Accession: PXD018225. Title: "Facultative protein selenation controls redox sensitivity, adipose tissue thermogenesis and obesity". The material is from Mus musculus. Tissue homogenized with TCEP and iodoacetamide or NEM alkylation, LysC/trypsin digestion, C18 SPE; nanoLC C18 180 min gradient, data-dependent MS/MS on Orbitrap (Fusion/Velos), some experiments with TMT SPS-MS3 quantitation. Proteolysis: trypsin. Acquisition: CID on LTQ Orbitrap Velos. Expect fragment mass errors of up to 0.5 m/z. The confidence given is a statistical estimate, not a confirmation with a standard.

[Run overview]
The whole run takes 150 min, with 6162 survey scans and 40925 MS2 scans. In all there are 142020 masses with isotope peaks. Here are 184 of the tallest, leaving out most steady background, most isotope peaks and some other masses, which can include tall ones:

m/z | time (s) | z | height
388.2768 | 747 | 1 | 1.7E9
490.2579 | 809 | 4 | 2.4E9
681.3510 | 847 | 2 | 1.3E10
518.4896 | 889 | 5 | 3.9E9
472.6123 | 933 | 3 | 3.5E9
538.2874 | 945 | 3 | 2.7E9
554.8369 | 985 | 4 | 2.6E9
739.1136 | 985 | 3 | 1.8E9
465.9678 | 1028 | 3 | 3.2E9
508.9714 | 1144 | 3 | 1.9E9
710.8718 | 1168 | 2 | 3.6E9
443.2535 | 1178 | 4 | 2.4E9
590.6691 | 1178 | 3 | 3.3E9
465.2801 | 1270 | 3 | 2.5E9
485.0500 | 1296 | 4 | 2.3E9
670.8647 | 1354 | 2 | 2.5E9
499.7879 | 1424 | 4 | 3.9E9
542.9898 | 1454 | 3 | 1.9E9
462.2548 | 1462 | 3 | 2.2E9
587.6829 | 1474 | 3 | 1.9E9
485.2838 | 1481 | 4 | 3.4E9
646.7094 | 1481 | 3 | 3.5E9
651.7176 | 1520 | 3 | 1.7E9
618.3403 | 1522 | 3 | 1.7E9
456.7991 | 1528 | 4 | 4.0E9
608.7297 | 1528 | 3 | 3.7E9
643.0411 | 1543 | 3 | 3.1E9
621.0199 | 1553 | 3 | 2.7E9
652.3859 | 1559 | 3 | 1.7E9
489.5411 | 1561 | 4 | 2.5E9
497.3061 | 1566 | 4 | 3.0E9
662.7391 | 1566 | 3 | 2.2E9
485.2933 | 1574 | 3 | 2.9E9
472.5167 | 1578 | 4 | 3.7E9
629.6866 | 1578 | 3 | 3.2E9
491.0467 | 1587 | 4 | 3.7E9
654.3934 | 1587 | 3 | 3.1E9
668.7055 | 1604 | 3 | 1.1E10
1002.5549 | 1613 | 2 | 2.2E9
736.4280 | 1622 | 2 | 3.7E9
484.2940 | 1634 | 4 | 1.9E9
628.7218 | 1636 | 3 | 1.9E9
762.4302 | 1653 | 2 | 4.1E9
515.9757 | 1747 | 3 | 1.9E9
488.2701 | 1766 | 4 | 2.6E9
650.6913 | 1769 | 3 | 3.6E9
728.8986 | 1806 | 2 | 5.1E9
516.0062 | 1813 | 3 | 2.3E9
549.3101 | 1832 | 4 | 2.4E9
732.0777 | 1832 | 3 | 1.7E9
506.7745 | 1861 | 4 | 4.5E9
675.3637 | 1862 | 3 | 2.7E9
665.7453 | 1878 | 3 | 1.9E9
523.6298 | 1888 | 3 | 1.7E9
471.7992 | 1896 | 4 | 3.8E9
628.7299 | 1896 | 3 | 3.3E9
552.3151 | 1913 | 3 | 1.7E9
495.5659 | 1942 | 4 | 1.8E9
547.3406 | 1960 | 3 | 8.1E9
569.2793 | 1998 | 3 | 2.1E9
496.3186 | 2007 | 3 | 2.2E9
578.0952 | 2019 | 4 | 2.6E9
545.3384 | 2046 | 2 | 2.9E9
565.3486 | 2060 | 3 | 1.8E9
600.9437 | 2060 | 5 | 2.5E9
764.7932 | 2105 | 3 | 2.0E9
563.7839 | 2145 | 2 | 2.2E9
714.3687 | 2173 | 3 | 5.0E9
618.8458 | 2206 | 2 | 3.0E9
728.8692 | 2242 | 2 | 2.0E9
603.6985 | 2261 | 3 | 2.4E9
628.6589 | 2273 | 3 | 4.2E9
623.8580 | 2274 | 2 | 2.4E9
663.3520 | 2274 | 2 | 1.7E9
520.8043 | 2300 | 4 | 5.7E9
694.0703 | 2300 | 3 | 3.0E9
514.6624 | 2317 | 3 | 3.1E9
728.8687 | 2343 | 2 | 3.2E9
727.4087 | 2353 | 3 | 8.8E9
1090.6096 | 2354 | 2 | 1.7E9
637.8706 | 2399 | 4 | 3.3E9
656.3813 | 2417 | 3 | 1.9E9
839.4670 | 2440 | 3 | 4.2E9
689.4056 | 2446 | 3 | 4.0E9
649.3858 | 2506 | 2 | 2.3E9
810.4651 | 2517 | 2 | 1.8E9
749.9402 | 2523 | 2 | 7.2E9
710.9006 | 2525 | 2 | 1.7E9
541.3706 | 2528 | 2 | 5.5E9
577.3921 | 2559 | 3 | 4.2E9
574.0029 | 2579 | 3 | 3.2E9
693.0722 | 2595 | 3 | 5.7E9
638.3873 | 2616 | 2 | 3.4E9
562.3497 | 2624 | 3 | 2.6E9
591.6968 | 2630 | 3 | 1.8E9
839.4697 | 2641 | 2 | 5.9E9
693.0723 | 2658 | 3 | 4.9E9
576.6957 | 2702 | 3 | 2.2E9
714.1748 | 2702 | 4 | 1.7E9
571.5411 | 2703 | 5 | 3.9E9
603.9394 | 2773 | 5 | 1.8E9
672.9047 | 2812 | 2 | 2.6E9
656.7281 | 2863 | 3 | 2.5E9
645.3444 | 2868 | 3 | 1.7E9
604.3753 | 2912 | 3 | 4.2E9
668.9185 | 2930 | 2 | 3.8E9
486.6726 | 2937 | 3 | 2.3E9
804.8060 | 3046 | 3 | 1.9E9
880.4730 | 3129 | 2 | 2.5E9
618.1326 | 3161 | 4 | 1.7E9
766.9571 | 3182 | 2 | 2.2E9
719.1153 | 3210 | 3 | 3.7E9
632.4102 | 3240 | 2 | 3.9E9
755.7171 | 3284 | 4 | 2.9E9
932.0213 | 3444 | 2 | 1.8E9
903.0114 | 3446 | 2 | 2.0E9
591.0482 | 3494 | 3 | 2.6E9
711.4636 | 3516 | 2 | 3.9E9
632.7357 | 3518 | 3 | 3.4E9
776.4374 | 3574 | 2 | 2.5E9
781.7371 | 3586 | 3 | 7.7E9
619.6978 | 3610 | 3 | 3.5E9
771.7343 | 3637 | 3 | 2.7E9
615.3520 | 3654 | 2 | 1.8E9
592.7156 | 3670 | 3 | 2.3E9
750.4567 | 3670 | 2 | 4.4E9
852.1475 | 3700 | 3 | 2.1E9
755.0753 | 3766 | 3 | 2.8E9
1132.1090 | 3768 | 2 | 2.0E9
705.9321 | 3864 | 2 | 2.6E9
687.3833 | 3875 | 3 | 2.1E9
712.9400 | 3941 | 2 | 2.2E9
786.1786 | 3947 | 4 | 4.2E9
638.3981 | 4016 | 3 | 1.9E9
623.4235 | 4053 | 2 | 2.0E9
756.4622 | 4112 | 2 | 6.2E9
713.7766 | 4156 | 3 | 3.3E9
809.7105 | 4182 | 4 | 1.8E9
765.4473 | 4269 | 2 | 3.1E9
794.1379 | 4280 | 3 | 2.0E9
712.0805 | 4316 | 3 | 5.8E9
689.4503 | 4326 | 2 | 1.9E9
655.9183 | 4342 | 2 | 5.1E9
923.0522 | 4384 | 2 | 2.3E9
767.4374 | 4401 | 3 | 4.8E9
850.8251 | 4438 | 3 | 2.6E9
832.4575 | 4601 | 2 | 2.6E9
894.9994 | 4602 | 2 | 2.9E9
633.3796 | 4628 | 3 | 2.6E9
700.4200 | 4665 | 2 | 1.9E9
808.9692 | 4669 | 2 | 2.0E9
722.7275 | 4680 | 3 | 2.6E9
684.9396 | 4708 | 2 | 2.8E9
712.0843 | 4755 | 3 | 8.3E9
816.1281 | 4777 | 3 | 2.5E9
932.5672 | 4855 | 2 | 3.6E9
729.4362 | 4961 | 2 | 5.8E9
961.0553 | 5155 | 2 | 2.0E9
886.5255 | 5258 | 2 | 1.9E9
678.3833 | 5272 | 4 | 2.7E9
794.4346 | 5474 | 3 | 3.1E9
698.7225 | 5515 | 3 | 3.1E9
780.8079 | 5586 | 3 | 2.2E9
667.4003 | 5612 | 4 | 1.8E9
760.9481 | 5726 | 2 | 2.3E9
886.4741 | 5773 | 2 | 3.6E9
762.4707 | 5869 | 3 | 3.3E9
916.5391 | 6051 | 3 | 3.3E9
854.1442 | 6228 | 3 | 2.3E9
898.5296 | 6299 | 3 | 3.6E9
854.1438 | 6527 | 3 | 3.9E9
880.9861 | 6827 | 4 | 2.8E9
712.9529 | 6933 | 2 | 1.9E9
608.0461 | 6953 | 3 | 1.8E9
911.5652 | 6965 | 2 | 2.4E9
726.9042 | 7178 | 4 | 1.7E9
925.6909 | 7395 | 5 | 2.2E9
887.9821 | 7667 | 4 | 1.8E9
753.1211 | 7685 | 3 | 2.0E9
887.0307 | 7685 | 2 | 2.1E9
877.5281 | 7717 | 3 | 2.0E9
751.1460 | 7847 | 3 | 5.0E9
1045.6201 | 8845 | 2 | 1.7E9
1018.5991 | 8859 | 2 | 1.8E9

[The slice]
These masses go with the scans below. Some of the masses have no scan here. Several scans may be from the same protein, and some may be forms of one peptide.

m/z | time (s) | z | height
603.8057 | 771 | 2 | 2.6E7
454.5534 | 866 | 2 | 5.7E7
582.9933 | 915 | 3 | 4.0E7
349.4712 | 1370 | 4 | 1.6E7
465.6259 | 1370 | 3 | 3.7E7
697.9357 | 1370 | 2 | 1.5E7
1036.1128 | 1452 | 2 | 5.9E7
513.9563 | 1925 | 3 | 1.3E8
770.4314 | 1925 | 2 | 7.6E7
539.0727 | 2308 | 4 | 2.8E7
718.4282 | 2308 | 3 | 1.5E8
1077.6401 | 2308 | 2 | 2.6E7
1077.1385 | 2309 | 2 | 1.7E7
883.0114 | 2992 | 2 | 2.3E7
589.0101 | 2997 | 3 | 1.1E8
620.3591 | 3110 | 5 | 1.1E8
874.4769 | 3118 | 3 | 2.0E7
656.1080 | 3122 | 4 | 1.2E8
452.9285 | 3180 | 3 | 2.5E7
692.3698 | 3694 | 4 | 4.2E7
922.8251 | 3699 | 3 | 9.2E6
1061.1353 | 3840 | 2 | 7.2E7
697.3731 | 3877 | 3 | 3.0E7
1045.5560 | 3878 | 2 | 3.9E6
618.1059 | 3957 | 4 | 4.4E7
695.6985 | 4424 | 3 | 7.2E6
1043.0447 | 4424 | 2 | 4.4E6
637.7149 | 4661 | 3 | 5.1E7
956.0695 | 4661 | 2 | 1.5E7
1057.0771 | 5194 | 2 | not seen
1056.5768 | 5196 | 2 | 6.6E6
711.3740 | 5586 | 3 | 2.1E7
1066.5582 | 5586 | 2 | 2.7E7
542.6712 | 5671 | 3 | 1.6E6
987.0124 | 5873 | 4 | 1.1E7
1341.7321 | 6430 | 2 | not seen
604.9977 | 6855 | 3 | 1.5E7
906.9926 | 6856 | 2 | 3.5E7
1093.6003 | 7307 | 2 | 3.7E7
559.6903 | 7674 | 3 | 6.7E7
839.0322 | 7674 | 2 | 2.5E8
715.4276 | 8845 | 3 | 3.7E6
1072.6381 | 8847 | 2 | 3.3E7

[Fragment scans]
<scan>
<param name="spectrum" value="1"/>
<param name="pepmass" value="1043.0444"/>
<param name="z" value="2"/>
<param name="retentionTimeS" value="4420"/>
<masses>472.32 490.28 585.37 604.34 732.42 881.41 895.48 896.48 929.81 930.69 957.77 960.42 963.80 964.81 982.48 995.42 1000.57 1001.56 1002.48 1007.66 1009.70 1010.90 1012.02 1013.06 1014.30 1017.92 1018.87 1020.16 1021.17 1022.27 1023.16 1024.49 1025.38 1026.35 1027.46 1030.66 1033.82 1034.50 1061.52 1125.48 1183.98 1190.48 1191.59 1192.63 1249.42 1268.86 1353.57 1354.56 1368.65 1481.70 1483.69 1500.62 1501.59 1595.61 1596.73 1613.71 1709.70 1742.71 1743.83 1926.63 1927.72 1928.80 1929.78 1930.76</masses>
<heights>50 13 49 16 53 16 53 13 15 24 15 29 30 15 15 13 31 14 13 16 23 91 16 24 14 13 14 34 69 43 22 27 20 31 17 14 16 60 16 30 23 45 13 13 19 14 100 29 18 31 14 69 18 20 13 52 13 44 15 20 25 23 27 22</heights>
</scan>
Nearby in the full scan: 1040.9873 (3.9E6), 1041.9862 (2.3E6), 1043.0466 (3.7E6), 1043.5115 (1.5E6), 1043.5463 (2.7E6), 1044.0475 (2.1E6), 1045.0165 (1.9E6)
Annotation: {"y2": 490.28, "y3": 604.34, "y5": 895.48, "y6": 1024.49, "y7": 1125.48, "y8": 1353.57, "y9": 1500.62, "y10": 1613.71, "y11": 1742.71, "b2": 472.32, "b3": 585.37, "b5": 960.42, "b6": 1061.52, "b7": 1190.48, "b9": 1481.70, "b10": 1595.61, "b11": 1709.70, "y9-NH3": 1483.69, "b4 or y4": 732.42, "prec-H2O(2+)": 1033.82, "y5 13C": 896.48, "y6 13C": 1025.38, "b7 13C": 1191.59, "y8 13C": 1354.56, "y9 13C": 1501.59, "y11 13C": 1743.83}
Leading candidate: [TMT6plex]-IELFC[Nethylmaleimide]TEYQNNK[TMT6plex] (confidence 99%)

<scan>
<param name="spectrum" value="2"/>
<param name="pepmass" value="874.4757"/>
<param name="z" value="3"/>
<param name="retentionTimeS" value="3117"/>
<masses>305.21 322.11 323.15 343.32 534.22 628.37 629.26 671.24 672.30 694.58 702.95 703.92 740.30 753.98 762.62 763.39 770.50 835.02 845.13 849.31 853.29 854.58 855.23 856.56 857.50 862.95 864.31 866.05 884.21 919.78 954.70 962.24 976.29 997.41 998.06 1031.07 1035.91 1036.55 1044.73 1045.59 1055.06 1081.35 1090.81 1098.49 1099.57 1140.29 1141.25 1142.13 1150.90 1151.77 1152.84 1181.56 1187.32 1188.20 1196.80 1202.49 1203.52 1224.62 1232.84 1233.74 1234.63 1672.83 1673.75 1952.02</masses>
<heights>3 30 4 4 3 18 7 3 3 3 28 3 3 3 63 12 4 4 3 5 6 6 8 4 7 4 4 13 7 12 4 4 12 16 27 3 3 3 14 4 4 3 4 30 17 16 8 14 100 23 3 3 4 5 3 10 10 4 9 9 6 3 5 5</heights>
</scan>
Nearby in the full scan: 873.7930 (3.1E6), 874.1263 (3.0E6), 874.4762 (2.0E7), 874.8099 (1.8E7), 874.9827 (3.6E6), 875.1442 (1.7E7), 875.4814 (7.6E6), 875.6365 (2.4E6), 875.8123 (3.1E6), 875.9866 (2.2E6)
Annotation: {"y2": 322.11, "y4": 534.22, "y5": 671.24, "y7": 855.23, "y10": 1181.56, "y13(2+)": 762.62, "y17(2+)": 962.24, "y18(2+)": 997.41, "y19(2+)": 1055.06, "y20(2+)": 1090.81, "y21(2+)": 1140.29, "b1": 343.32, "b4": 628.37, "b6": 770.50, "b9": 1098.49, "b16(2+)": 919.78, "b17(2+)": 976.29, "b18(2+)": 1044.73, "b20(2+)": 1150.90, "y2-NH3": 305.21, "b4 13C": 629.26, "b9 13C": 1099.57}
Leading candidate: [TMT6plex]-IVADAANVDGRENLVAIHPDFR (confidence 99%)

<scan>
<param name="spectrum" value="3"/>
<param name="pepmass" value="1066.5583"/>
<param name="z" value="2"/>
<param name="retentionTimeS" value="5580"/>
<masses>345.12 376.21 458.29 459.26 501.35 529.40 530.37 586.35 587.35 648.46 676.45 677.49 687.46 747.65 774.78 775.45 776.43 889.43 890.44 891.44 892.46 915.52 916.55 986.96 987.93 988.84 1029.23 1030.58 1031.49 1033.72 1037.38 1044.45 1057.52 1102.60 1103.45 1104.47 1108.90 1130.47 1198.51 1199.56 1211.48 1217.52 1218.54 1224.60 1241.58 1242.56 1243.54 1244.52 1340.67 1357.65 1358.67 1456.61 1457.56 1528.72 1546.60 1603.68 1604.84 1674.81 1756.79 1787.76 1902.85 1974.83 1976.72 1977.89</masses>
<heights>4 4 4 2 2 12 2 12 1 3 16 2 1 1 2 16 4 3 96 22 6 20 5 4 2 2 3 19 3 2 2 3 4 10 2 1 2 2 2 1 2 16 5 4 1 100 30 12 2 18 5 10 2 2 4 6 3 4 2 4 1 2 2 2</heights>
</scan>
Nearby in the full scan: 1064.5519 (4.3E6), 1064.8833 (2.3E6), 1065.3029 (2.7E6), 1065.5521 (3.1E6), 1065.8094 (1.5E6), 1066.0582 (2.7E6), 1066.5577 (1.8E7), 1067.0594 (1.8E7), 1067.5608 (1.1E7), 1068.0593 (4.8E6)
Annotation: {"y1": 376.21, "y3": 586.35, "y4": 687.46, "y5": 915.52, "y6": 1030.58, "y8": 1242.56, "y9": 1357.65, "y10": 1456.61, "y11": 1603.68, "y12": 1674.81, "y13": 1787.76, "b1": 345.12, "b2": 458.29, "b3": 529.40, "b4": 676.45, "b5": 775.45, "b6": 890.44, "b8": 1102.60, "b9": 1217.52, "b11": 1546.60, "b13": 1756.79, "y8-H2O": 1224.60, "b11-H2O": 1528.72, "a3": 501.35, "a4": 648.46, "prec-H2O(2+)": 1057.52, "b2 13C": 459.26, "b3 13C": 530.37, "y3 13C": 587.35, "b4 13C": 677.49, "b5 13C": 776.43, "b6 13C": 891.44, "y5 13C": 916.55, "y6 13C": 1031.49, "b8 13C": 1103.45, "b9 13C": 1218.54, "y8 13C": 1243.54, "y9 13C": 1358.67, "y10 13C": 1457.56, "y11 13C": 1604.84}
Leading candidate: [TMT6plex]-DLAFVDPDDC[Nethylmaleimide]TPLK[TMT6plex] (confidence 99%)

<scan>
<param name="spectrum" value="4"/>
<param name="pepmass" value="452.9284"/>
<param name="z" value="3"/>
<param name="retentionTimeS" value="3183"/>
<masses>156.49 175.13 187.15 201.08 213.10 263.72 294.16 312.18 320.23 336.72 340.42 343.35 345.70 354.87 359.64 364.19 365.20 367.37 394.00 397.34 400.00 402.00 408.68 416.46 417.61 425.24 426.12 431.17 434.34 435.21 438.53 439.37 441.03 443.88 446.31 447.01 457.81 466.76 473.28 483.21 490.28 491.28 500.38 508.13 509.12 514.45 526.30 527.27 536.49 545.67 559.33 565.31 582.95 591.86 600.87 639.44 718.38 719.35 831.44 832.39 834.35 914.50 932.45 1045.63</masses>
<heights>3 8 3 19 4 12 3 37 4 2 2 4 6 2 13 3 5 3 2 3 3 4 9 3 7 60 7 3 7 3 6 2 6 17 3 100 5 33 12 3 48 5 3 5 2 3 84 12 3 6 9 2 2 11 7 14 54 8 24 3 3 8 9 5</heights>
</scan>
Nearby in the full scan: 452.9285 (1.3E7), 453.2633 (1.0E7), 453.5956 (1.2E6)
Annotation: {"y1": 175.13, "y2": 312.18, "y3": 425.24, "y4": 526.30, "y4(2+)": 263.72, "y5": 639.44, "y5(2+)": 320.23, "y6(2+)": 434.34, "b1": 343.35, "b2": 490.28, "b3": 718.38, "b3(2+)": 359.64, "b4": 831.44, "b5": 932.45, "b5(2+)": 466.76, "b6": 1045.63, "b7(2+)": 591.86, "y2-H2O": 294.16, "b2-NH3": 473.28, "b5-H2O": 914.50, "prec-H2O(3+)": 447.01, "y3 13C": 426.12, "b2 13C": 491.28, "y4 13C": 527.27, "b3 13C": 719.35, "b4 13C": 832.39}
Leading candidate: [TMT6plex]-LFC[Nethylmaleimide]LTLHR (confidence 99%)

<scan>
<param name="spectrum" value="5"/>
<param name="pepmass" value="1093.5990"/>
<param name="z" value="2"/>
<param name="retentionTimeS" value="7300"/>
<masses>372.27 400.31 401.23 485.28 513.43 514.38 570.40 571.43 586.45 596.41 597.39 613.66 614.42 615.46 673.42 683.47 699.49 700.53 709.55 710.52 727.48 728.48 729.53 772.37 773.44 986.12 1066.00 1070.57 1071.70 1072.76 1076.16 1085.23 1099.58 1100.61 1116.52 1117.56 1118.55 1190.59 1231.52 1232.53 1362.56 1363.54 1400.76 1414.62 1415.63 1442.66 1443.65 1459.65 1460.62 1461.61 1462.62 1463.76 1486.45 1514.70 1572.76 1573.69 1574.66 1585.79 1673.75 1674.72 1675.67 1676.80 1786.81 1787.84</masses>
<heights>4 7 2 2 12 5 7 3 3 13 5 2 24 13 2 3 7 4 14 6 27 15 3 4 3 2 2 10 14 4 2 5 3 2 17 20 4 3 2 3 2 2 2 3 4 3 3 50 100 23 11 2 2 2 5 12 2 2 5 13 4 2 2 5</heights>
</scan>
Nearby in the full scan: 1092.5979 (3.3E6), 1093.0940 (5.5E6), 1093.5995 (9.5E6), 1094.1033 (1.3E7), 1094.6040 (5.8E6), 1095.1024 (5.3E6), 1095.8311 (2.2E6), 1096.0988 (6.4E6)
Annotation: {"y5": 673.42, "y6": 772.37, "y9": 1116.52, "y10": 1231.52, "y12": 1459.65, "y13": 1572.76, "y14": 1673.75, "b2": 400.31, "b3": 513.43, "b4": 614.42, "b5": 727.48, "b8": 1070.57, "b11": 1414.62, "y9-NH3": 1099.58, "y12-NH3": 1442.66, "b4-H2O": 596.41, "b5-H2O": 709.55, "a2": 372.27, "a4": 586.45, "a5": 699.49, "b2 13C": 401.23, "b3 13C": 514.38, "b4 13C": 615.46, "b5-H2O 13C": 710.52, "b5 13C": 728.48, "y9-NH3 13C": 1100.61, "y12-NH3 13C": 1443.65}
Leading candidate: [TMT6plex]-GLLTIPMDNTEVAQWLR (confidence 99%)

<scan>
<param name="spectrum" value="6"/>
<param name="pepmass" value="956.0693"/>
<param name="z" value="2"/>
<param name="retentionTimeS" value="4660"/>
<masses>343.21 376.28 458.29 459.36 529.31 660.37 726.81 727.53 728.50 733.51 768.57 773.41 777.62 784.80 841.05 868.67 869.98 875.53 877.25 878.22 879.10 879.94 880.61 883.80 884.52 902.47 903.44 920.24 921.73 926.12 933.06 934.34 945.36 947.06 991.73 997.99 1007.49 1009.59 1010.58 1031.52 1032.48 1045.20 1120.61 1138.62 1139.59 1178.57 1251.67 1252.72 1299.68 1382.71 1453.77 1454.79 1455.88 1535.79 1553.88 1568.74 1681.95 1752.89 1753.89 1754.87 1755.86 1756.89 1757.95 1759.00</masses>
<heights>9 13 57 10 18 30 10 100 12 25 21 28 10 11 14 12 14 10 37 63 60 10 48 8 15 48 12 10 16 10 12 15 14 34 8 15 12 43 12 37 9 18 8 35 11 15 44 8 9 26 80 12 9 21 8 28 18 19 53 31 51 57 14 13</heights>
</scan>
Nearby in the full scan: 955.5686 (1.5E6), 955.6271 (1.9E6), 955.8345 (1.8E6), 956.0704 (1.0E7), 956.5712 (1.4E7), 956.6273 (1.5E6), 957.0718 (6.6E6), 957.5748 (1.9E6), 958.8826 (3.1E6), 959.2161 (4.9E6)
Annotation: {"y1": 376.28, "y2": 733.51, "y3": 880.61, "y4": 1009.59, "y5": 1138.62, "y6": 1251.67, "y7": 1382.71, "y8": 1453.77, "y8(2+)": 727.53, "y9": 1568.74, "y9(2+)": 784.80, "b1": 343.21, "b2": 458.29, "b3": 529.31, "b4": 660.37, "b5": 773.41, "b6": 902.47, "b7": 1031.52, "b8": 1178.57, "b9": 1535.79, "b9(2+)": 768.57, "y5-H2O": 1120.61, "b6-H2O": 884.52, "prec-H2O(2+)": 947.06, "b2 13C": 459.36, "b6 13C": 903.44, "y4 13C": 1010.58, "b7 13C": 1032.48, "y5 13C": 1139.59, "y6 13C": 1252.72, "y8 13C": 1454.79}
Leading candidate: [TMT6plex]-LDAMLEEFK[TMT6plex]K[TMT6plex] (confidence 99%)

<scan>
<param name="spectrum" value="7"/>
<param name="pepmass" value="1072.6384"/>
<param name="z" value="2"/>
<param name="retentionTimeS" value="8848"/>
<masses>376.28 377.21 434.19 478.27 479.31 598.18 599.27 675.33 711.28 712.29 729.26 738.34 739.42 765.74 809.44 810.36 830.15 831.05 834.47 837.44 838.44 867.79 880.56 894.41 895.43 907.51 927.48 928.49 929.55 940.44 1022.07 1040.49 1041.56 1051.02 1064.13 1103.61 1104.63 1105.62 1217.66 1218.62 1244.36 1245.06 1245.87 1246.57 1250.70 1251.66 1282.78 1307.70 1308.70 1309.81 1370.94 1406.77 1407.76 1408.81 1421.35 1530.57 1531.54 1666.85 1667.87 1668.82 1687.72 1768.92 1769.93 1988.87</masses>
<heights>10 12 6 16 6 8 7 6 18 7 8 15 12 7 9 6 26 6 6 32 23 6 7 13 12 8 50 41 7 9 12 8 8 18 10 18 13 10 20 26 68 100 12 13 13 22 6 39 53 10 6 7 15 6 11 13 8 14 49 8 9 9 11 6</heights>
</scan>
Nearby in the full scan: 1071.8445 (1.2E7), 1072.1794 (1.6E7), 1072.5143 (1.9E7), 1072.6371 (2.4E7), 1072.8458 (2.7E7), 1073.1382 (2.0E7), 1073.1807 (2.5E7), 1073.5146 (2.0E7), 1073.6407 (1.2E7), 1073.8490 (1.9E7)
Annotation: {"y1": 376.28, "y5": 927.48, "y6": 1040.49, "y8": 1250.70, "y9": 1307.70, "y10": 1406.77, "y12": 1666.85, "y12(2+)": 834.47, "b1": 377.21, "b2": 478.27, "b4": 738.34, "b5": 837.44, "b6": 894.41, "b9": 1217.66, "b13": 1768.92, "a5": 809.44, "b2 13C": 479.31, "b13 13C": 1769.93}
Leading candidate: [TMT6plex]-FTPYVGPIIPC[Nethylmaleimide]ILK[TMT6plex] (confidence 99%)

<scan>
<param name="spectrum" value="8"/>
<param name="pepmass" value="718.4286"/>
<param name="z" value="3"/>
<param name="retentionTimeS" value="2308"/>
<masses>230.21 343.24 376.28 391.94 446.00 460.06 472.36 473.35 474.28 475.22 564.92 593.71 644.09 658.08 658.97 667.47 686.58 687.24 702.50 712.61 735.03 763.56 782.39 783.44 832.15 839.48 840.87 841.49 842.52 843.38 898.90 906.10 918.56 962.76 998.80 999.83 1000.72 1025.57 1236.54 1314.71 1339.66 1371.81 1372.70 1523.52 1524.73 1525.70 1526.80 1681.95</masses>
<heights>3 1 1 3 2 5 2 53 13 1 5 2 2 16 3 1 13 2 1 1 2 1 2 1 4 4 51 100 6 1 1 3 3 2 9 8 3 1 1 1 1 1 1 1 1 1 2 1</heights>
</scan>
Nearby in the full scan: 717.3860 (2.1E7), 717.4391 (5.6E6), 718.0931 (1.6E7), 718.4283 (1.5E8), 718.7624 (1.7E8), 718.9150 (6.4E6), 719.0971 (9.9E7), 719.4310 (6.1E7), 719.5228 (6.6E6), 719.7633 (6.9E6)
Annotation: {"y2": 473.35, "y5": 782.39, "y5(2+)": 391.94, "y6": 839.48, "y8": 1025.57, "y13(2+)": 906.10, "b4": 918.56, "b4(2+)": 460.06, "b6(2+)": 564.92, "b8(2+)": 658.08, "b9": 1371.81, "b9(2+)": 686.58, "b12(2+)": 840.87, "b5-NH3": 998.80, "b12-H2O(2+)": 832.15, "y2 13C": 474.28, "y5 13C": 783.44, "b9 13C": 1372.70}
Leading candidate: [TMT6plex]-LSMK[TMT6plex]PLGEGPPDPK[TMT6plex] (confidence 99%)

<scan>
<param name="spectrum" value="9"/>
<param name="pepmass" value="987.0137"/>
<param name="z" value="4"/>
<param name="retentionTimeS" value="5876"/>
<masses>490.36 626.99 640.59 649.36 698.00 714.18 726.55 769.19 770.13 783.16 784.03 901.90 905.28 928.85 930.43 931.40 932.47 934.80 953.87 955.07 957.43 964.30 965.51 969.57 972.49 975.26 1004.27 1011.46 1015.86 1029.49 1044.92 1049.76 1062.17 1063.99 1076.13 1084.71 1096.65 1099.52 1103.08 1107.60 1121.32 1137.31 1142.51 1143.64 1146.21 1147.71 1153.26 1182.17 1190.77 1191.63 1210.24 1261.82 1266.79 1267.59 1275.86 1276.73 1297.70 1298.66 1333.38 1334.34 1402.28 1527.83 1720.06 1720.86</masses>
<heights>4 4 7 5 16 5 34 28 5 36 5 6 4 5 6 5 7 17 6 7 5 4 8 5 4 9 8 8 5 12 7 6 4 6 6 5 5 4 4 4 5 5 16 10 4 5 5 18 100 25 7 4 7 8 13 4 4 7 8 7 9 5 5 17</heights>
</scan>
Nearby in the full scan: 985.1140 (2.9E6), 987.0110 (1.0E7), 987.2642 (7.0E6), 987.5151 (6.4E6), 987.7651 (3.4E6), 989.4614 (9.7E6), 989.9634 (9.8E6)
Annotation: {"y2": 490.36, "y14(2+)": 969.57, "y16(2+)": 1084.71, "y18(2+)": 1190.77, "y20(2+)": 1275.86, "y21(2+)": 1333.38, "y22(3+)": 934.80, "b7": 1029.49, "b9(2+)": 640.59, "b10(2+)": 698.00, "b11(2+)": 726.55, "b12(2+)": 783.16, "b16(2+)": 1004.27, "b18(2+)": 1096.65, "b19(2+)": 1153.26, "b9-H2O": 1261.82, "b8 or y17(2+)": 1142.51}
Leading candidate: [TMT6plex]-IELTLTELHDGLPDETANLLNEQNC[Nethylmaleimide]VSHNK[TMT6plex] isolated at M+1 (confidence 85%)

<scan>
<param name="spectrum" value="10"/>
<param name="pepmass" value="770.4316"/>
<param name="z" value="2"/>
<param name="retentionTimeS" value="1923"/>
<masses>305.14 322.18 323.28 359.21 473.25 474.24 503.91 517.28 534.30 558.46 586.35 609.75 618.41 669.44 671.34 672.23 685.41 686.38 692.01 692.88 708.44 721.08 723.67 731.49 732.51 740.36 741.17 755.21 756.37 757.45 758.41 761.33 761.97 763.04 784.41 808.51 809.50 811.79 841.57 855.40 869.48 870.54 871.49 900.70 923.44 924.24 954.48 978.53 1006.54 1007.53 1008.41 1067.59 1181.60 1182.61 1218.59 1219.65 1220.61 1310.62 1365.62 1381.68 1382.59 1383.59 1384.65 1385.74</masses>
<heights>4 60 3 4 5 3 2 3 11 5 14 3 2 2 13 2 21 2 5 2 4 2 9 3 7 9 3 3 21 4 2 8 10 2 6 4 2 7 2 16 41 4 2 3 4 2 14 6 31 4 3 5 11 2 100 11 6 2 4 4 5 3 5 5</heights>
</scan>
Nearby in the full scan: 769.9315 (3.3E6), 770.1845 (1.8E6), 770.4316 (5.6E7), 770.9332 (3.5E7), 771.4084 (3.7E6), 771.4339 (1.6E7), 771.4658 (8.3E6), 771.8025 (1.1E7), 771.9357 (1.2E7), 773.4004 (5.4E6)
Relative to scan 2, the neutral mass is about 1081.56 Da lighter. Shared peaks include that scan's y2, y4, y5, y7 and y10.
Annotation: {"y2": 322.18, "y4": 534.30, "y5": 671.34, "y6": 784.41, "y7": 855.40, "y8": 954.48, "y9": 1067.59, "y10": 1181.60, "b1": 359.21, "b2": 473.25, "b3": 586.35, "b4": 685.41, "b5": 756.37, "b6": 869.48, "b7": 1006.54, "b9": 1218.59, "b10": 1365.62, "y2-NH3": 305.14, "y4-NH3": 517.28, "a3": 558.46, "a6": 841.57, "a7": 978.53, "prec-H2O(2+)": 761.33, "y5 13C": 672.23, "b4 13C": 686.38, "b5 13C": 757.45, "b6 13C": 870.54, "b7 13C": 1007.53, "y10 13C": 1182.61, "b9 13C": 1219.65}
Leading candidate: [TMT6plex]-ENLVAIHPDFR (confidence 99%)

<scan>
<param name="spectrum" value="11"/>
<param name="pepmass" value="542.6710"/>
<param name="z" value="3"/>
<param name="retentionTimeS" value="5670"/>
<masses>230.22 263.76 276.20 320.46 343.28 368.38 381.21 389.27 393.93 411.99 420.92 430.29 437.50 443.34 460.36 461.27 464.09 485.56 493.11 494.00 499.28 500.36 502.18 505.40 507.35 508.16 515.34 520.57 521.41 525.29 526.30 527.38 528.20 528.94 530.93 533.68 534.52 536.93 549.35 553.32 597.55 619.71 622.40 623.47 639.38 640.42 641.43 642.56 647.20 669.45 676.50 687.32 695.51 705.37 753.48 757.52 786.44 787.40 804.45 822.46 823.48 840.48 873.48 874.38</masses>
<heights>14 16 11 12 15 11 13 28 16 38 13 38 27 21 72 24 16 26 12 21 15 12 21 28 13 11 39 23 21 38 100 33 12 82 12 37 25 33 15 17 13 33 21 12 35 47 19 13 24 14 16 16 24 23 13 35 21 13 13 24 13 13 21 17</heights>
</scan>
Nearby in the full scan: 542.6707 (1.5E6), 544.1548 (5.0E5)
Annotation: {"y2": 276.20, "y3": 389.27, "y4": 526.30, "y5": 639.38, "y6": 786.44, "y6(2+)": 393.93, "y7": 873.48, "y7(2+)": 437.50, "y8(2+)": 494.00, "b1": 343.28, "b3": 553.32, "b4": 640.42, "b5": 753.48, "b6": 840.48, "b6(2+)": 420.92, "b9(2+)": 619.71, "b6-H2O(2+)": 411.99, "a3": 525.29, "b4-H2O or y5-NH3": 622.40, "prec-H2O(3+)": 536.93, "y4 13C": 527.38, "b4 13C": 641.43, "y6 13C": 787.40}
Leading candidate: [TMT6plex]-LPLSLSFLHLTR (confidence 99%)

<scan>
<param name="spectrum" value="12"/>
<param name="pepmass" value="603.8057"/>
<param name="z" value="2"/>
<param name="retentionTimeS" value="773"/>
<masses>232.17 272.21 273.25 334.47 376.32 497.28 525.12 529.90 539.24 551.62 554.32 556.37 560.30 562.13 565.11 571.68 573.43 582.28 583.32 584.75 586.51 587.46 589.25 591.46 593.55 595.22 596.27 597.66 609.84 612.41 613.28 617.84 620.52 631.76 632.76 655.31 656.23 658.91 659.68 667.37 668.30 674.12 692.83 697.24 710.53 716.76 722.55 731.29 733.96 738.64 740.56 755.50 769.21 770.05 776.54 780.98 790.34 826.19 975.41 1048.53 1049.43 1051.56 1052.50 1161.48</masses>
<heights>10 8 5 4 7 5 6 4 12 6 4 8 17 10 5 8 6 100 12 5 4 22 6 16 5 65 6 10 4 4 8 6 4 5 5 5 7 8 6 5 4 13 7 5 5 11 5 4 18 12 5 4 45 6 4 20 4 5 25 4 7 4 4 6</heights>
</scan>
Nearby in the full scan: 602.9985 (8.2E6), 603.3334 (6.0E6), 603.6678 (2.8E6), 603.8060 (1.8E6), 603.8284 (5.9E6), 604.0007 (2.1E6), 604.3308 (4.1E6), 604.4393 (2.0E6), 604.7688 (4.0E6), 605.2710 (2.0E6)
Annotation: no assignments
Leading candidate: no peptide assigned

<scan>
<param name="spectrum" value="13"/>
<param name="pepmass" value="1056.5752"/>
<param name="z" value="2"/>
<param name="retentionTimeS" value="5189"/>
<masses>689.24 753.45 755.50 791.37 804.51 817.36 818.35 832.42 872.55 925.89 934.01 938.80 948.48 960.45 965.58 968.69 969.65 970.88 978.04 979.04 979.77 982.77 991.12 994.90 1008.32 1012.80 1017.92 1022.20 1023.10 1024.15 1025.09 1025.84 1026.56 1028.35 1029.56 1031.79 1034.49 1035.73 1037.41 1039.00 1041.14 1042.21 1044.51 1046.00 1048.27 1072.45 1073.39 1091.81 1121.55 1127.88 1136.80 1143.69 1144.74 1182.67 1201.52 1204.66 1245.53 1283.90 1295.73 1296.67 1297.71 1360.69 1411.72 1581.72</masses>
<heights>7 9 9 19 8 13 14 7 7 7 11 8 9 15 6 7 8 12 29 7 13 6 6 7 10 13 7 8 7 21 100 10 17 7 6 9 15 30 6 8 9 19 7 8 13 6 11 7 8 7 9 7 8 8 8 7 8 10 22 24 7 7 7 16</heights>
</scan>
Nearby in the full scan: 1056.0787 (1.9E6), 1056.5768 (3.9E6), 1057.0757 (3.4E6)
Annotation: {"y5": 755.50, "y7": 969.65, "y11": 1295.73, "b4": 817.36, "b7": 1072.45, "b8": 1143.69, "a7": 1044.51}
Leading candidate: [TMT6plex]-C[Nethylmaleimide]MLDAALATLNAHGK[TMT6plex] (confidence 90%)

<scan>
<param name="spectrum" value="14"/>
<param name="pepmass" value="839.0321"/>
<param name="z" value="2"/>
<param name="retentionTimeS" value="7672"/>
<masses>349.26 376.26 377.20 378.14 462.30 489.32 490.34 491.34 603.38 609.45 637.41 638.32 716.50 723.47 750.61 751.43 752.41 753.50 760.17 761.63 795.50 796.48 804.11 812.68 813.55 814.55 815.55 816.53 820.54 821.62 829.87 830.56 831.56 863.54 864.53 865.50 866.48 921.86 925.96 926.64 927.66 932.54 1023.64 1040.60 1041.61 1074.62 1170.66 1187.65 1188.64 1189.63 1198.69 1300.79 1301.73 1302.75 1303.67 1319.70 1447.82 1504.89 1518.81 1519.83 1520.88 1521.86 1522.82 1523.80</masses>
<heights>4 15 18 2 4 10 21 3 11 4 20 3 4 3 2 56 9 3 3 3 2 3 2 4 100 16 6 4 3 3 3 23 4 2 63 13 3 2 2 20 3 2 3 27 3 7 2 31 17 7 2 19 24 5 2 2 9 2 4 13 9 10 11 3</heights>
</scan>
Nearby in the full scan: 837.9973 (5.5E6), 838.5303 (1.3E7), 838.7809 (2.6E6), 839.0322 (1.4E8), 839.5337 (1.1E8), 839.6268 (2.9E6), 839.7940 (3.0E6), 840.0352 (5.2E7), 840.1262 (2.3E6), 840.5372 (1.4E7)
Annotation: {"y1": 376.26, "y2": 489.32, "y3": 603.38, "y4": 716.50, "y5": 813.55, "y6": 926.64, "y7": 1040.60, "y8": 1187.65, "y9": 1300.79, "b1": 377.20, "b2": 490.34, "b3": 637.41, "b4": 751.43, "b5": 864.53, "b7": 1074.62, "b9": 1301.73, "y5-H2O": 795.50, "y5-NH3": 796.48, "y7-NH3": 1023.64, "a1": 349.26, "a2": 462.30, "a3": 609.45, "a4": 723.47, "b1 13C": 378.14, "b2 13C": 491.34, "b3 13C": 638.32, "b4 13C": 752.41, "y5 13C": 814.55, "b5 13C": 865.50, "y6 13C": 927.66, "y7 13C": 1041.61, "b9 13C": 1302.75}
Leading candidate: [TMT6plex]-FLFNLPLNIK[TMT6plex] (confidence 99%)

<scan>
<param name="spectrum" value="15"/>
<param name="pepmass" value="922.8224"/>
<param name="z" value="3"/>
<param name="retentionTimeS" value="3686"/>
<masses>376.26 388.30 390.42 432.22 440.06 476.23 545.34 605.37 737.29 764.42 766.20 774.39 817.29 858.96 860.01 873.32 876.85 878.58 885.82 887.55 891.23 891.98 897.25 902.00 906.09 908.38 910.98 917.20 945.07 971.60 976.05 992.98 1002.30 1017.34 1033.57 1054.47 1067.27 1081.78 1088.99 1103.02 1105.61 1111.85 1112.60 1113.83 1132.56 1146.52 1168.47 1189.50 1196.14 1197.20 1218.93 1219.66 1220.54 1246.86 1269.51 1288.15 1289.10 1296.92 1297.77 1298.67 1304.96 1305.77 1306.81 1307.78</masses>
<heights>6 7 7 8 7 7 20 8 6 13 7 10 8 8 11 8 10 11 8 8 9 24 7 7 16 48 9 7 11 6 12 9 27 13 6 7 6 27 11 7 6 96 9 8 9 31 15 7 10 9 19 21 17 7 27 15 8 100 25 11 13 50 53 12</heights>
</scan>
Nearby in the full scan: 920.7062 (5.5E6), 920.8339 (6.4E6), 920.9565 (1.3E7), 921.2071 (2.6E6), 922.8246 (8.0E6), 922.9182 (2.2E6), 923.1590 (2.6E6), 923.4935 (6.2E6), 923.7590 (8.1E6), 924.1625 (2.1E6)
Annotation: {"y4": 476.23, "y5": 605.37, "y11": 1219.66, "y16(2+)": 945.07, "y19(2+)": 1111.85, "y20(2+)": 1168.47, "y21(2+)": 1218.93, "b2": 432.22, "b3": 545.34, "b5(2+)": 390.42, "b6": 878.58, "b6(2+)": 440.06, "b11(2+)": 774.39, "b16(2+)": 1017.34, "b17(2+)": 1081.78, "b18(2+)": 1146.52, "b19(2+)": 1196.14, "b21(2+)": 1296.92, "y9-H2O": 1033.57, "y10-NH3": 1105.61, "prec-H2O(3+)": 917.20, "y11 13C": 1220.54}
Leading candidate: [TMT6plex]-TTIPHVLLTWRPAGMEEEVSDR (confidence 99%)

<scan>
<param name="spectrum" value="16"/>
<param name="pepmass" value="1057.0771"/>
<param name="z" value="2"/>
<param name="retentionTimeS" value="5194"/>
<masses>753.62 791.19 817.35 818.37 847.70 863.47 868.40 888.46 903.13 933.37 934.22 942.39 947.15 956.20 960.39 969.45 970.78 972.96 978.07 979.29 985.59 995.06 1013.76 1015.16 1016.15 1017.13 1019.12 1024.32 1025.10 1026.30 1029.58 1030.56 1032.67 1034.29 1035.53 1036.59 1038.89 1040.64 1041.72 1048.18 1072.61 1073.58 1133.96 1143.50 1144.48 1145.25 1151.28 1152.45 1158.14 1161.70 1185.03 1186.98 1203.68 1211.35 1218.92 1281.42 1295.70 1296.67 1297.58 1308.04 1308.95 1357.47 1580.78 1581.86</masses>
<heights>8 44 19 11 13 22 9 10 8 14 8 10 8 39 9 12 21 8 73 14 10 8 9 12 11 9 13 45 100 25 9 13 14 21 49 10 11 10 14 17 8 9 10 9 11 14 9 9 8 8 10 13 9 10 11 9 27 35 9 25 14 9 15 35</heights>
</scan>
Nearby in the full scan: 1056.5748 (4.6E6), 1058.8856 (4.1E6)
Annotation: {"y6": 868.40, "y7": 969.45, "y8": 1040.64, "y11": 1295.70, "b4": 817.35, "b5": 888.46, "b7": 1072.61, "b8": 1143.50, "b4 13C": 818.37}
Leading candidate: [TMT6plex]-C[Nethylmaleimide]MLDAALATLNAHGK[TMT6plex] isolated at M+1 (confidence 70%)

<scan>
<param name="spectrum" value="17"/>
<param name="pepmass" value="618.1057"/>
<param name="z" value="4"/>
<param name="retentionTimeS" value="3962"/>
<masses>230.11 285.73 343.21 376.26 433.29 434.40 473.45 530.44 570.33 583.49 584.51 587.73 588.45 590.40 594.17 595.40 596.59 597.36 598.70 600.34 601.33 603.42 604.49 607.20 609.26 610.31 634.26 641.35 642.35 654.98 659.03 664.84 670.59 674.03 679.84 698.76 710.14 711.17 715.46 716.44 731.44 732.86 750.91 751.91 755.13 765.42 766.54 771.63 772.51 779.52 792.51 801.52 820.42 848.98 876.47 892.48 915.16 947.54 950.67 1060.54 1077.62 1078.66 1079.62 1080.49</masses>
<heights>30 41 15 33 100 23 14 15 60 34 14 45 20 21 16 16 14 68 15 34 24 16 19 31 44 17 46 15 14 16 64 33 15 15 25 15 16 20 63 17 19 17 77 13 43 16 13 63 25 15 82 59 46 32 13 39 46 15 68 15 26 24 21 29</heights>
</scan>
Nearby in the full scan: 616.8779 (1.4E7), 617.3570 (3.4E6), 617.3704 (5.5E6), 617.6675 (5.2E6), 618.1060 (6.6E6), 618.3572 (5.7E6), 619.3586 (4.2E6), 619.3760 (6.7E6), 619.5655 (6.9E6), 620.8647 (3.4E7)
Annotation: {"y1": 376.26, "y2": 433.29, "y3": 570.33, "y3(2+)": 285.73, "y4": 641.35, "b4(2+)": 530.44, "b5(2+)": 587.73, "b7(2+)": 659.03, "b8(2+)": 715.46, "b9(2+)": 750.91, "b10(2+)": 801.52, "b12(2+)": 915.16, "b13(2+)": 950.67, "y2 13C": 434.40}
Leading candidate: [TMT6plex]-K[TMT6plex]C[Nethylmaleimide]MLDAALATLNAHGK[TMT6plex] (confidence 99%)

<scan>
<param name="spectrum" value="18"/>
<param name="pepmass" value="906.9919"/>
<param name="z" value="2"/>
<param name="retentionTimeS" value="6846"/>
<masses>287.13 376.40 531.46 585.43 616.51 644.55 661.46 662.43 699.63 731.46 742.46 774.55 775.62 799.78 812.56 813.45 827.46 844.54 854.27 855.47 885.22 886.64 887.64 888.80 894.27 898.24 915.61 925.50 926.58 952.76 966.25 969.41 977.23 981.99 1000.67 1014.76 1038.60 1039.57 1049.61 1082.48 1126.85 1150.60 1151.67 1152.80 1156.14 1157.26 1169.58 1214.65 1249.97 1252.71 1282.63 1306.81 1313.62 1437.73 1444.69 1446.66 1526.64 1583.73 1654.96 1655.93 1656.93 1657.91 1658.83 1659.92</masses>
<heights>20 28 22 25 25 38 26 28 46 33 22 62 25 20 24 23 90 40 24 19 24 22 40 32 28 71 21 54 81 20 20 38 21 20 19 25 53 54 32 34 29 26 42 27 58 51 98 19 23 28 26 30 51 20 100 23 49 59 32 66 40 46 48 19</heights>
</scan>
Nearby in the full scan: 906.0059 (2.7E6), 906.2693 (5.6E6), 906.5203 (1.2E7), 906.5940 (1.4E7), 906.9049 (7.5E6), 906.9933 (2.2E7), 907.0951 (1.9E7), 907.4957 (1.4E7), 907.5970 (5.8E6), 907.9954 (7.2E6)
Annotation: {"y6": 827.46, "y8": 969.41, "y9": 1082.48, "y10": 1169.58, "y10(2+)": 585.43, "y11": 1282.63, "y13": 1526.64, "b1": 287.13, "b3": 531.46, "b4": 644.55, "b5": 731.46, "b6": 844.54, "b7": 915.61, "b9": 1214.65, "b10": 1313.62, "b11": 1444.69, "a4": 616.51}
Leading candidate: [TMT6plex]-GPFLSLAAC[Nethylmaleimide]VMPPR (confidence 99%)

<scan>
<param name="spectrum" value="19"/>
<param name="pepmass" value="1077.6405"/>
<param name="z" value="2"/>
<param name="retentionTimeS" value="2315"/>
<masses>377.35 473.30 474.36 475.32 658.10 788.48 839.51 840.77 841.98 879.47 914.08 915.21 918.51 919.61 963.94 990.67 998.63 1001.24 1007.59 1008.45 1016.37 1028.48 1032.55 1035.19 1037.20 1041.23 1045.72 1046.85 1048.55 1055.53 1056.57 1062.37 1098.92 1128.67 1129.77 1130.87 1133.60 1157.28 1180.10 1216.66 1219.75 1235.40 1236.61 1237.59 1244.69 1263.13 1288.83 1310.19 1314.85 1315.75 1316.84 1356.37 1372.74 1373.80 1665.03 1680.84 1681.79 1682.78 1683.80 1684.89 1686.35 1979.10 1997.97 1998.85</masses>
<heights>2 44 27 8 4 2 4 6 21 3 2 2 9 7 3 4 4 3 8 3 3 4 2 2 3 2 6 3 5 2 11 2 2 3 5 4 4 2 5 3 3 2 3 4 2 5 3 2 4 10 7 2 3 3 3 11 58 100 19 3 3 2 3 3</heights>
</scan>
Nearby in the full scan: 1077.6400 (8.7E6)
Annotation: {"y2": 473.30, "y6": 839.51, "b4": 918.51, "b6": 1128.67, "b8": 1314.85, "b12": 1680.84, "y8-H2O": 1007.59, "b5-NH3": 998.63}
Leading candidate: [TMT6plex]-LSMK[TMT6plex]PLGEGPPDPK[TMT6plex] isolated at M+1 (confidence 45%)

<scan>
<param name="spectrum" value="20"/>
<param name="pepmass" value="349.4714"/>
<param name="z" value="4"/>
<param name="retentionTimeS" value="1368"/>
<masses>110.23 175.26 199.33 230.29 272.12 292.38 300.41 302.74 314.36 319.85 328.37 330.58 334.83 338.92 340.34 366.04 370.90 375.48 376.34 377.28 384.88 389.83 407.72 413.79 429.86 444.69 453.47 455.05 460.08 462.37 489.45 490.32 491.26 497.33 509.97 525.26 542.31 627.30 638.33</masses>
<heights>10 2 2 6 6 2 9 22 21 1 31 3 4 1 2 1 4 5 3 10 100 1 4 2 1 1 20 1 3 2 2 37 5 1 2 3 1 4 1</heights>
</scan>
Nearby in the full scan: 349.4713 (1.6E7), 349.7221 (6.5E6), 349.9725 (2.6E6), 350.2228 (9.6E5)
Annotation: {"y1": 175.26, "y2": 272.12, "y4": 542.31, "y5(2+)": 328.37, "y6(2+)": 384.88, "y7(2+)": 453.47, "y7(3+)": 302.74, "b1": 377.28, "b2": 490.32, "b3": 627.30, "b3(2+)": 314.36, "b4(2+)": 370.90, "y4-NH3": 525.26, "imm. H": 110.23, "b2 13C": 491.26}
Leading candidate: [TMT6plex]-FLHLLNRPR (confidence 99%)

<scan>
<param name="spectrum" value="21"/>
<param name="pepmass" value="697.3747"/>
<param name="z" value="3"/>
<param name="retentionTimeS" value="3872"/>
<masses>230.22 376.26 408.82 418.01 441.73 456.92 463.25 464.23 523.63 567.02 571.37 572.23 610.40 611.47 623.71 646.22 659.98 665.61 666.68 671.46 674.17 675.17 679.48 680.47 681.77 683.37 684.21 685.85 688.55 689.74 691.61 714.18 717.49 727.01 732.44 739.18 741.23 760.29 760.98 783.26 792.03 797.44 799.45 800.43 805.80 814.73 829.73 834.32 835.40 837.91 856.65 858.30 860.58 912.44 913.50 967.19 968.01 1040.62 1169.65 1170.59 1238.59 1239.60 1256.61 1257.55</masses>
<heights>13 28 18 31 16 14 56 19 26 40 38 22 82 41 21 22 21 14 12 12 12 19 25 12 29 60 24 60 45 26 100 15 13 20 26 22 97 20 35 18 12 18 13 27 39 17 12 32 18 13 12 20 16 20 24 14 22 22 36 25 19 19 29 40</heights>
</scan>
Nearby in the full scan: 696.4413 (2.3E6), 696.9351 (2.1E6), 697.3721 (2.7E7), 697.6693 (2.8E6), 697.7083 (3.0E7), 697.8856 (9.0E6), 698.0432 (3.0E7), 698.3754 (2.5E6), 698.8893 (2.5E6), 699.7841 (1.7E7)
Annotation: {"y1": 376.26, "y2": 463.25, "y3": 610.40, "y5": 834.32, "y5(2+)": 418.01, "y9(2+)": 646.22, "y10(2+)": 760.29, "b3": 571.37, "b4": 799.45, "b5": 912.44, "b6": 1040.62, "b7": 1169.65, "b8": 1256.61, "b10(2+)": 741.23, "b11(2+)": 814.73, "b8-H2O": 1238.59, "b9-H2O(2+)": 688.55, "prec-H2O(3+)": 691.61, "y2 13C": 464.23, "y3 13C": 611.47, "y5 13C": 835.40, "b7 13C": 1170.59}
Leading candidate: [TMT6plex]-LLDC[Nethylmaleimide]LQESHSFSK[TMT6plex] (confidence 99%)

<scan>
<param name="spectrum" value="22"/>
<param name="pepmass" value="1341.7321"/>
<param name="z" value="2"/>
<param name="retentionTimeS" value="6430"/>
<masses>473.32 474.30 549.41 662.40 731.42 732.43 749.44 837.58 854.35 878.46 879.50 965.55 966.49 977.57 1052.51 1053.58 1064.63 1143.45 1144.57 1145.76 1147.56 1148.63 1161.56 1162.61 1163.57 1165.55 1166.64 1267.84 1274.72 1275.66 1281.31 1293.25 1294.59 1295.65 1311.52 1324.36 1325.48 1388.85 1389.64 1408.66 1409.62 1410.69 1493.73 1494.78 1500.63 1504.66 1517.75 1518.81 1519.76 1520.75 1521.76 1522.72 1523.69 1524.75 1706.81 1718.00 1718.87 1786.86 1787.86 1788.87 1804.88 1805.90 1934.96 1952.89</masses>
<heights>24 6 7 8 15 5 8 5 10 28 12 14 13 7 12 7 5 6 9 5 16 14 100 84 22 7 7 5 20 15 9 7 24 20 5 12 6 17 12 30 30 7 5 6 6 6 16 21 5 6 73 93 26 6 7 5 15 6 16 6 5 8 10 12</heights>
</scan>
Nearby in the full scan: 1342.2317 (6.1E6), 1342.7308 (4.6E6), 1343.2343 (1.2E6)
Annotation: {"y2": 473.32, "y6": 878.46, "y7": 977.57, "y8": 1064.63, "y9": 1161.56, "y10": 1274.72, "y11": 1388.85, "y12": 1517.75, "y14": 1718.00, "b3": 549.41, "b4": 662.40, "b5": 749.44, "b7": 965.55, "b8": 1052.51, "b9": 1165.55, "b10": 1294.59, "b11": 1408.66, "b12": 1521.76, "b15": 1804.88, "b9-H2O": 1147.56, "b12-NH3": 1504.66, "b15-H2O": 1786.86, "b15-NH3": 1787.86, "b16-NH3": 1934.96, "a12": 1493.73, "y5 or b5-H2O": 731.42, "y9-NH3 or y20-H2O(2+)": 1144.57, "y2 13C": 474.30, "y6 13C": 879.50, "b8 13C": 1053.58, "b9-H2O 13C": 1148.63, "y9 13C": 1162.61, "b9 13C": 1166.64, "y10 13C": 1275.66, "b10 13C": 1295.65, "b11 13C": 1409.62, "b15-NH3 13C": 1788.87}
Leading candidate: [TMT6plex]-FTALSSESIENLPSVFGSNPK[TMT6plex] (confidence 99%)

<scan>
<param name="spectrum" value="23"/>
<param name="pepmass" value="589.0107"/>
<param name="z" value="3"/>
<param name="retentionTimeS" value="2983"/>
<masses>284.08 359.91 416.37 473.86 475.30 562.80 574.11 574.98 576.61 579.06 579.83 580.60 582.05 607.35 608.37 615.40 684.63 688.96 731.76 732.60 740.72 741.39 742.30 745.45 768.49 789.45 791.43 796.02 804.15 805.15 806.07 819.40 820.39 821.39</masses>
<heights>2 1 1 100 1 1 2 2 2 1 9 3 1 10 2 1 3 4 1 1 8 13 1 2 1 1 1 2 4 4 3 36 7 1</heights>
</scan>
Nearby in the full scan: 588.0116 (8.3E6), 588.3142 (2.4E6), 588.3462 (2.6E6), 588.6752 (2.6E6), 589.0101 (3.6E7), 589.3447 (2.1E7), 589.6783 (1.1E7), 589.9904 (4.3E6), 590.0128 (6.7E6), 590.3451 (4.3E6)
Annotation: {"y5": 607.35, "y7": 819.40, "b4(2+)": 473.86, "b6(2+)": 579.83, "b8(2+)": 688.96, "b9(2+)": 745.45, "y5 13C": 608.37, "y7 13C": 820.39}
Leading candidate: [TMT6plex]-MK[TMT6plex]IDPDAFITR (confidence 99%)

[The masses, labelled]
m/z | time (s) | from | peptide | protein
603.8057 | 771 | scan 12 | unlabelled | -
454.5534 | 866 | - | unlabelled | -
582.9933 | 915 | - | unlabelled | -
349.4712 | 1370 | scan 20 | [TMT6plex]-FLHLLNRPR | Vwa8
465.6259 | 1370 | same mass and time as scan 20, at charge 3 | [TMT6plex]-FLHLLNRPR | Vwa8
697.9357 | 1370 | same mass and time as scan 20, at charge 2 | [TMT6plex]-FLHLLNRPR | Vwa8
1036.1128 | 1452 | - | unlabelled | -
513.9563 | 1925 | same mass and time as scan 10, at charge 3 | [TMT6plex]-ENLVAIHPDFR | Vwa8
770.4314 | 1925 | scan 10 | [TMT6plex]-ENLVAIHPDFR | Vwa8
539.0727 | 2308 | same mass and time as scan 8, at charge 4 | [TMT6plex]-LSMK[TMT6plex]PLGEGPPDPK[TMT6plex] | Arfgef2
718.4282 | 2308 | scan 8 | [TMT6plex]-LSMK[TMT6plex]PLGEGPPDPK[TMT6plex] | Arfgef2
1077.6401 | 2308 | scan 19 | [TMT6plex]-LSMK[TMT6plex]PLGEGPPDPK[TMT6plex] isolated at M+1 (only a guess) | Arfgef2, if the peptide is right
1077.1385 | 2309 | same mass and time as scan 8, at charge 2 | [TMT6plex]-LSMK[TMT6plex]PLGEGPPDPK[TMT6plex] | Arfgef2
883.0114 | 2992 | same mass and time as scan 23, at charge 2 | [TMT6plex]-MK[TMT6plex]IDPDAFITR | Gcn1
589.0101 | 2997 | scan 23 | [TMT6plex]-MK[TMT6plex]IDPDAFITR | Gcn1
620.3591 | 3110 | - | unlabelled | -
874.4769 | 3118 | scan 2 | [TMT6plex]-IVADAANVDGRENLVAIHPDFR | Vwa8
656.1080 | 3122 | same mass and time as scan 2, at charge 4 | [TMT6plex]-IVADAANVDGRENLVAIHPDFR | Vwa8
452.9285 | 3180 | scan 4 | [TMT6plex]-LFC[Nethylmaleimide]LTLHR | Gcn1
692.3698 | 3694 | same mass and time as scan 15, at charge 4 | [TMT6plex]-TTIPHVLLTWRPAGMEEEVSDR | Arfgef2
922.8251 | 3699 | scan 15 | [TMT6plex]-TTIPHVLLTWRPAGMEEEVSDR | Arfgef2
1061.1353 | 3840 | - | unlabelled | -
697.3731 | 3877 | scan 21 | [TMT6plex]-LLDC[Nethylmaleimide]LQESHSFSK[TMT6plex] | Arfgef2
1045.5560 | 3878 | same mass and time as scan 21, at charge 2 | [TMT6plex]-LLDC[Nethylmaleimide]LQESHSFSK[TMT6plex] | Arfgef2
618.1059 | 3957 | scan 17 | [TMT6plex]-K[TMT6plex]C[Nethylmaleimide]MLDAALATLNAHGK[TMT6plex] | Gcn1
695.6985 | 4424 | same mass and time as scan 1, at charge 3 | [TMT6plex]-IELFC[Nethylmaleimide]TEYQNNK[TMT6plex] | Commd3
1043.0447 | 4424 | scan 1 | [TMT6plex]-IELFC[Nethylmaleimide]TEYQNNK[TMT6plex] | Commd3
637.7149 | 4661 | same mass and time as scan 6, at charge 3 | [TMT6plex]-LDAMLEEFK[TMT6plex]K[TMT6plex] | Cnnm2 (or a close relative)
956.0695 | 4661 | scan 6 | [TMT6plex]-LDAMLEEFK[TMT6plex]K[TMT6plex] | Cnnm2 (or a close relative)
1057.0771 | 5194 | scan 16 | [TMT6plex]-C[Nethylmaleimide]MLDAALATLNAHGK[TMT6plex] isolated at M+1 (uncertain) | Gcn1, if the peptide is right
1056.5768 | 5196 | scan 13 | [TMT6plex]-C[Nethylmaleimide]MLDAALATLNAHGK[TMT6plex] | Gcn1
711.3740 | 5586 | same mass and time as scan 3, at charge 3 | [TMT6plex]-DLAFVDPDDC[Nethylmaleimide]TPLK[TMT6plex] | Cnnm2 (or a close relative)
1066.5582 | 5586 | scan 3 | [TMT6plex]-DLAFVDPDDC[Nethylmaleimide]TPLK[TMT6plex] | Cnnm2 (or a close relative)
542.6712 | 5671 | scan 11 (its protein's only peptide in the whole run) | [TMT6plex]-LPLSLSFLHLTR | Tshr (rests on one peptide)
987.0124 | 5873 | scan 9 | [TMT6plex]-IELTLTELHDGLPDETANLLNEQNC[Nethylmaleimide]VSHNK[TMT6plex] isolated at M+1 | Cnnm2
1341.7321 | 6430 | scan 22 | [TMT6plex]-FTALSSESIENLPSVFGSNPK[TMT6plex] | Gbf1
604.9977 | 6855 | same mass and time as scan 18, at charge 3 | [TMT6plex]-GPFLSLAAC[Nethylmaleimide]VMPPR | Gcn1
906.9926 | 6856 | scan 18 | [TMT6plex]-GPFLSLAAC[Nethylmaleimide]VMPPR | Gcn1
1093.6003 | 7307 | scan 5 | [TMT6plex]-GLLTIPMDNTEVAQWLR | Gbf1
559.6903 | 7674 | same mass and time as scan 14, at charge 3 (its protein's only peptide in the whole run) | [TMT6plex]-FLFNLPLNIK[TMT6plex] | Exoc2 (rests on one peptide)
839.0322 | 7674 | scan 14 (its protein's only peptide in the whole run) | [TMT6plex]-FLFNLPLNIK[TMT6plex] | Exoc2 (rests on one peptide)
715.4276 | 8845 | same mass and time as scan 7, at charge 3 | [TMT6plex]-FTPYVGPIIPC[Nethylmaleimide]ILK[TMT6plex] | Gcn1
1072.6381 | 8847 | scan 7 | [TMT6plex]-FTPYVGPIIPC[Nethylmaleimide]ILK[TMT6plex] | Gcn1

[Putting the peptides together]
- Scans 2, 10 and 20: 3 peptides of von Willebrand factor A domain-containing protein 8 (Vwa8, Q8CC88). These scans cover residues 793-801 and 876-897 of its 1905 residues.
- Scans 3, 6 and 9: 3 peptides of Metal transporter CNNM2 (Cnnm2, Q3TWN3). These scans cover residues 499-512, 531-540 and 835-864 of its 875 residues. 2 of the peptides could also come from a close relative.
- Scans 4, 7, 13, 17, 18 and 23: 6 peptides of Stalled ribosome sensor GCN1 (Gcn1, E9PVA8). These scans cover residues 53-60, 694-704, 899-912, 1274-1289 and 1771-1784 of its 2671 residues. Scan 16 may belong here too.
- Scans 5 and 22: 2 peptides of Golgi-specific brefeldin A-resistance guanine nucleotide exchange factor 1 (Gbf1, Q6DFZ1). These scans cover residues 725-741 and 984-1004 of its 1861 residues.
- Scans 8, 15 and 21: 3 peptides of Brefeldin A-inhibited guanine nucleotide-exchange protein 2 (Arfgef2, A2A5R2). These scans cover residues 391-404, 1487-1508 and 1621-1633 of its 1792 residues. Scan 19 may belong here too.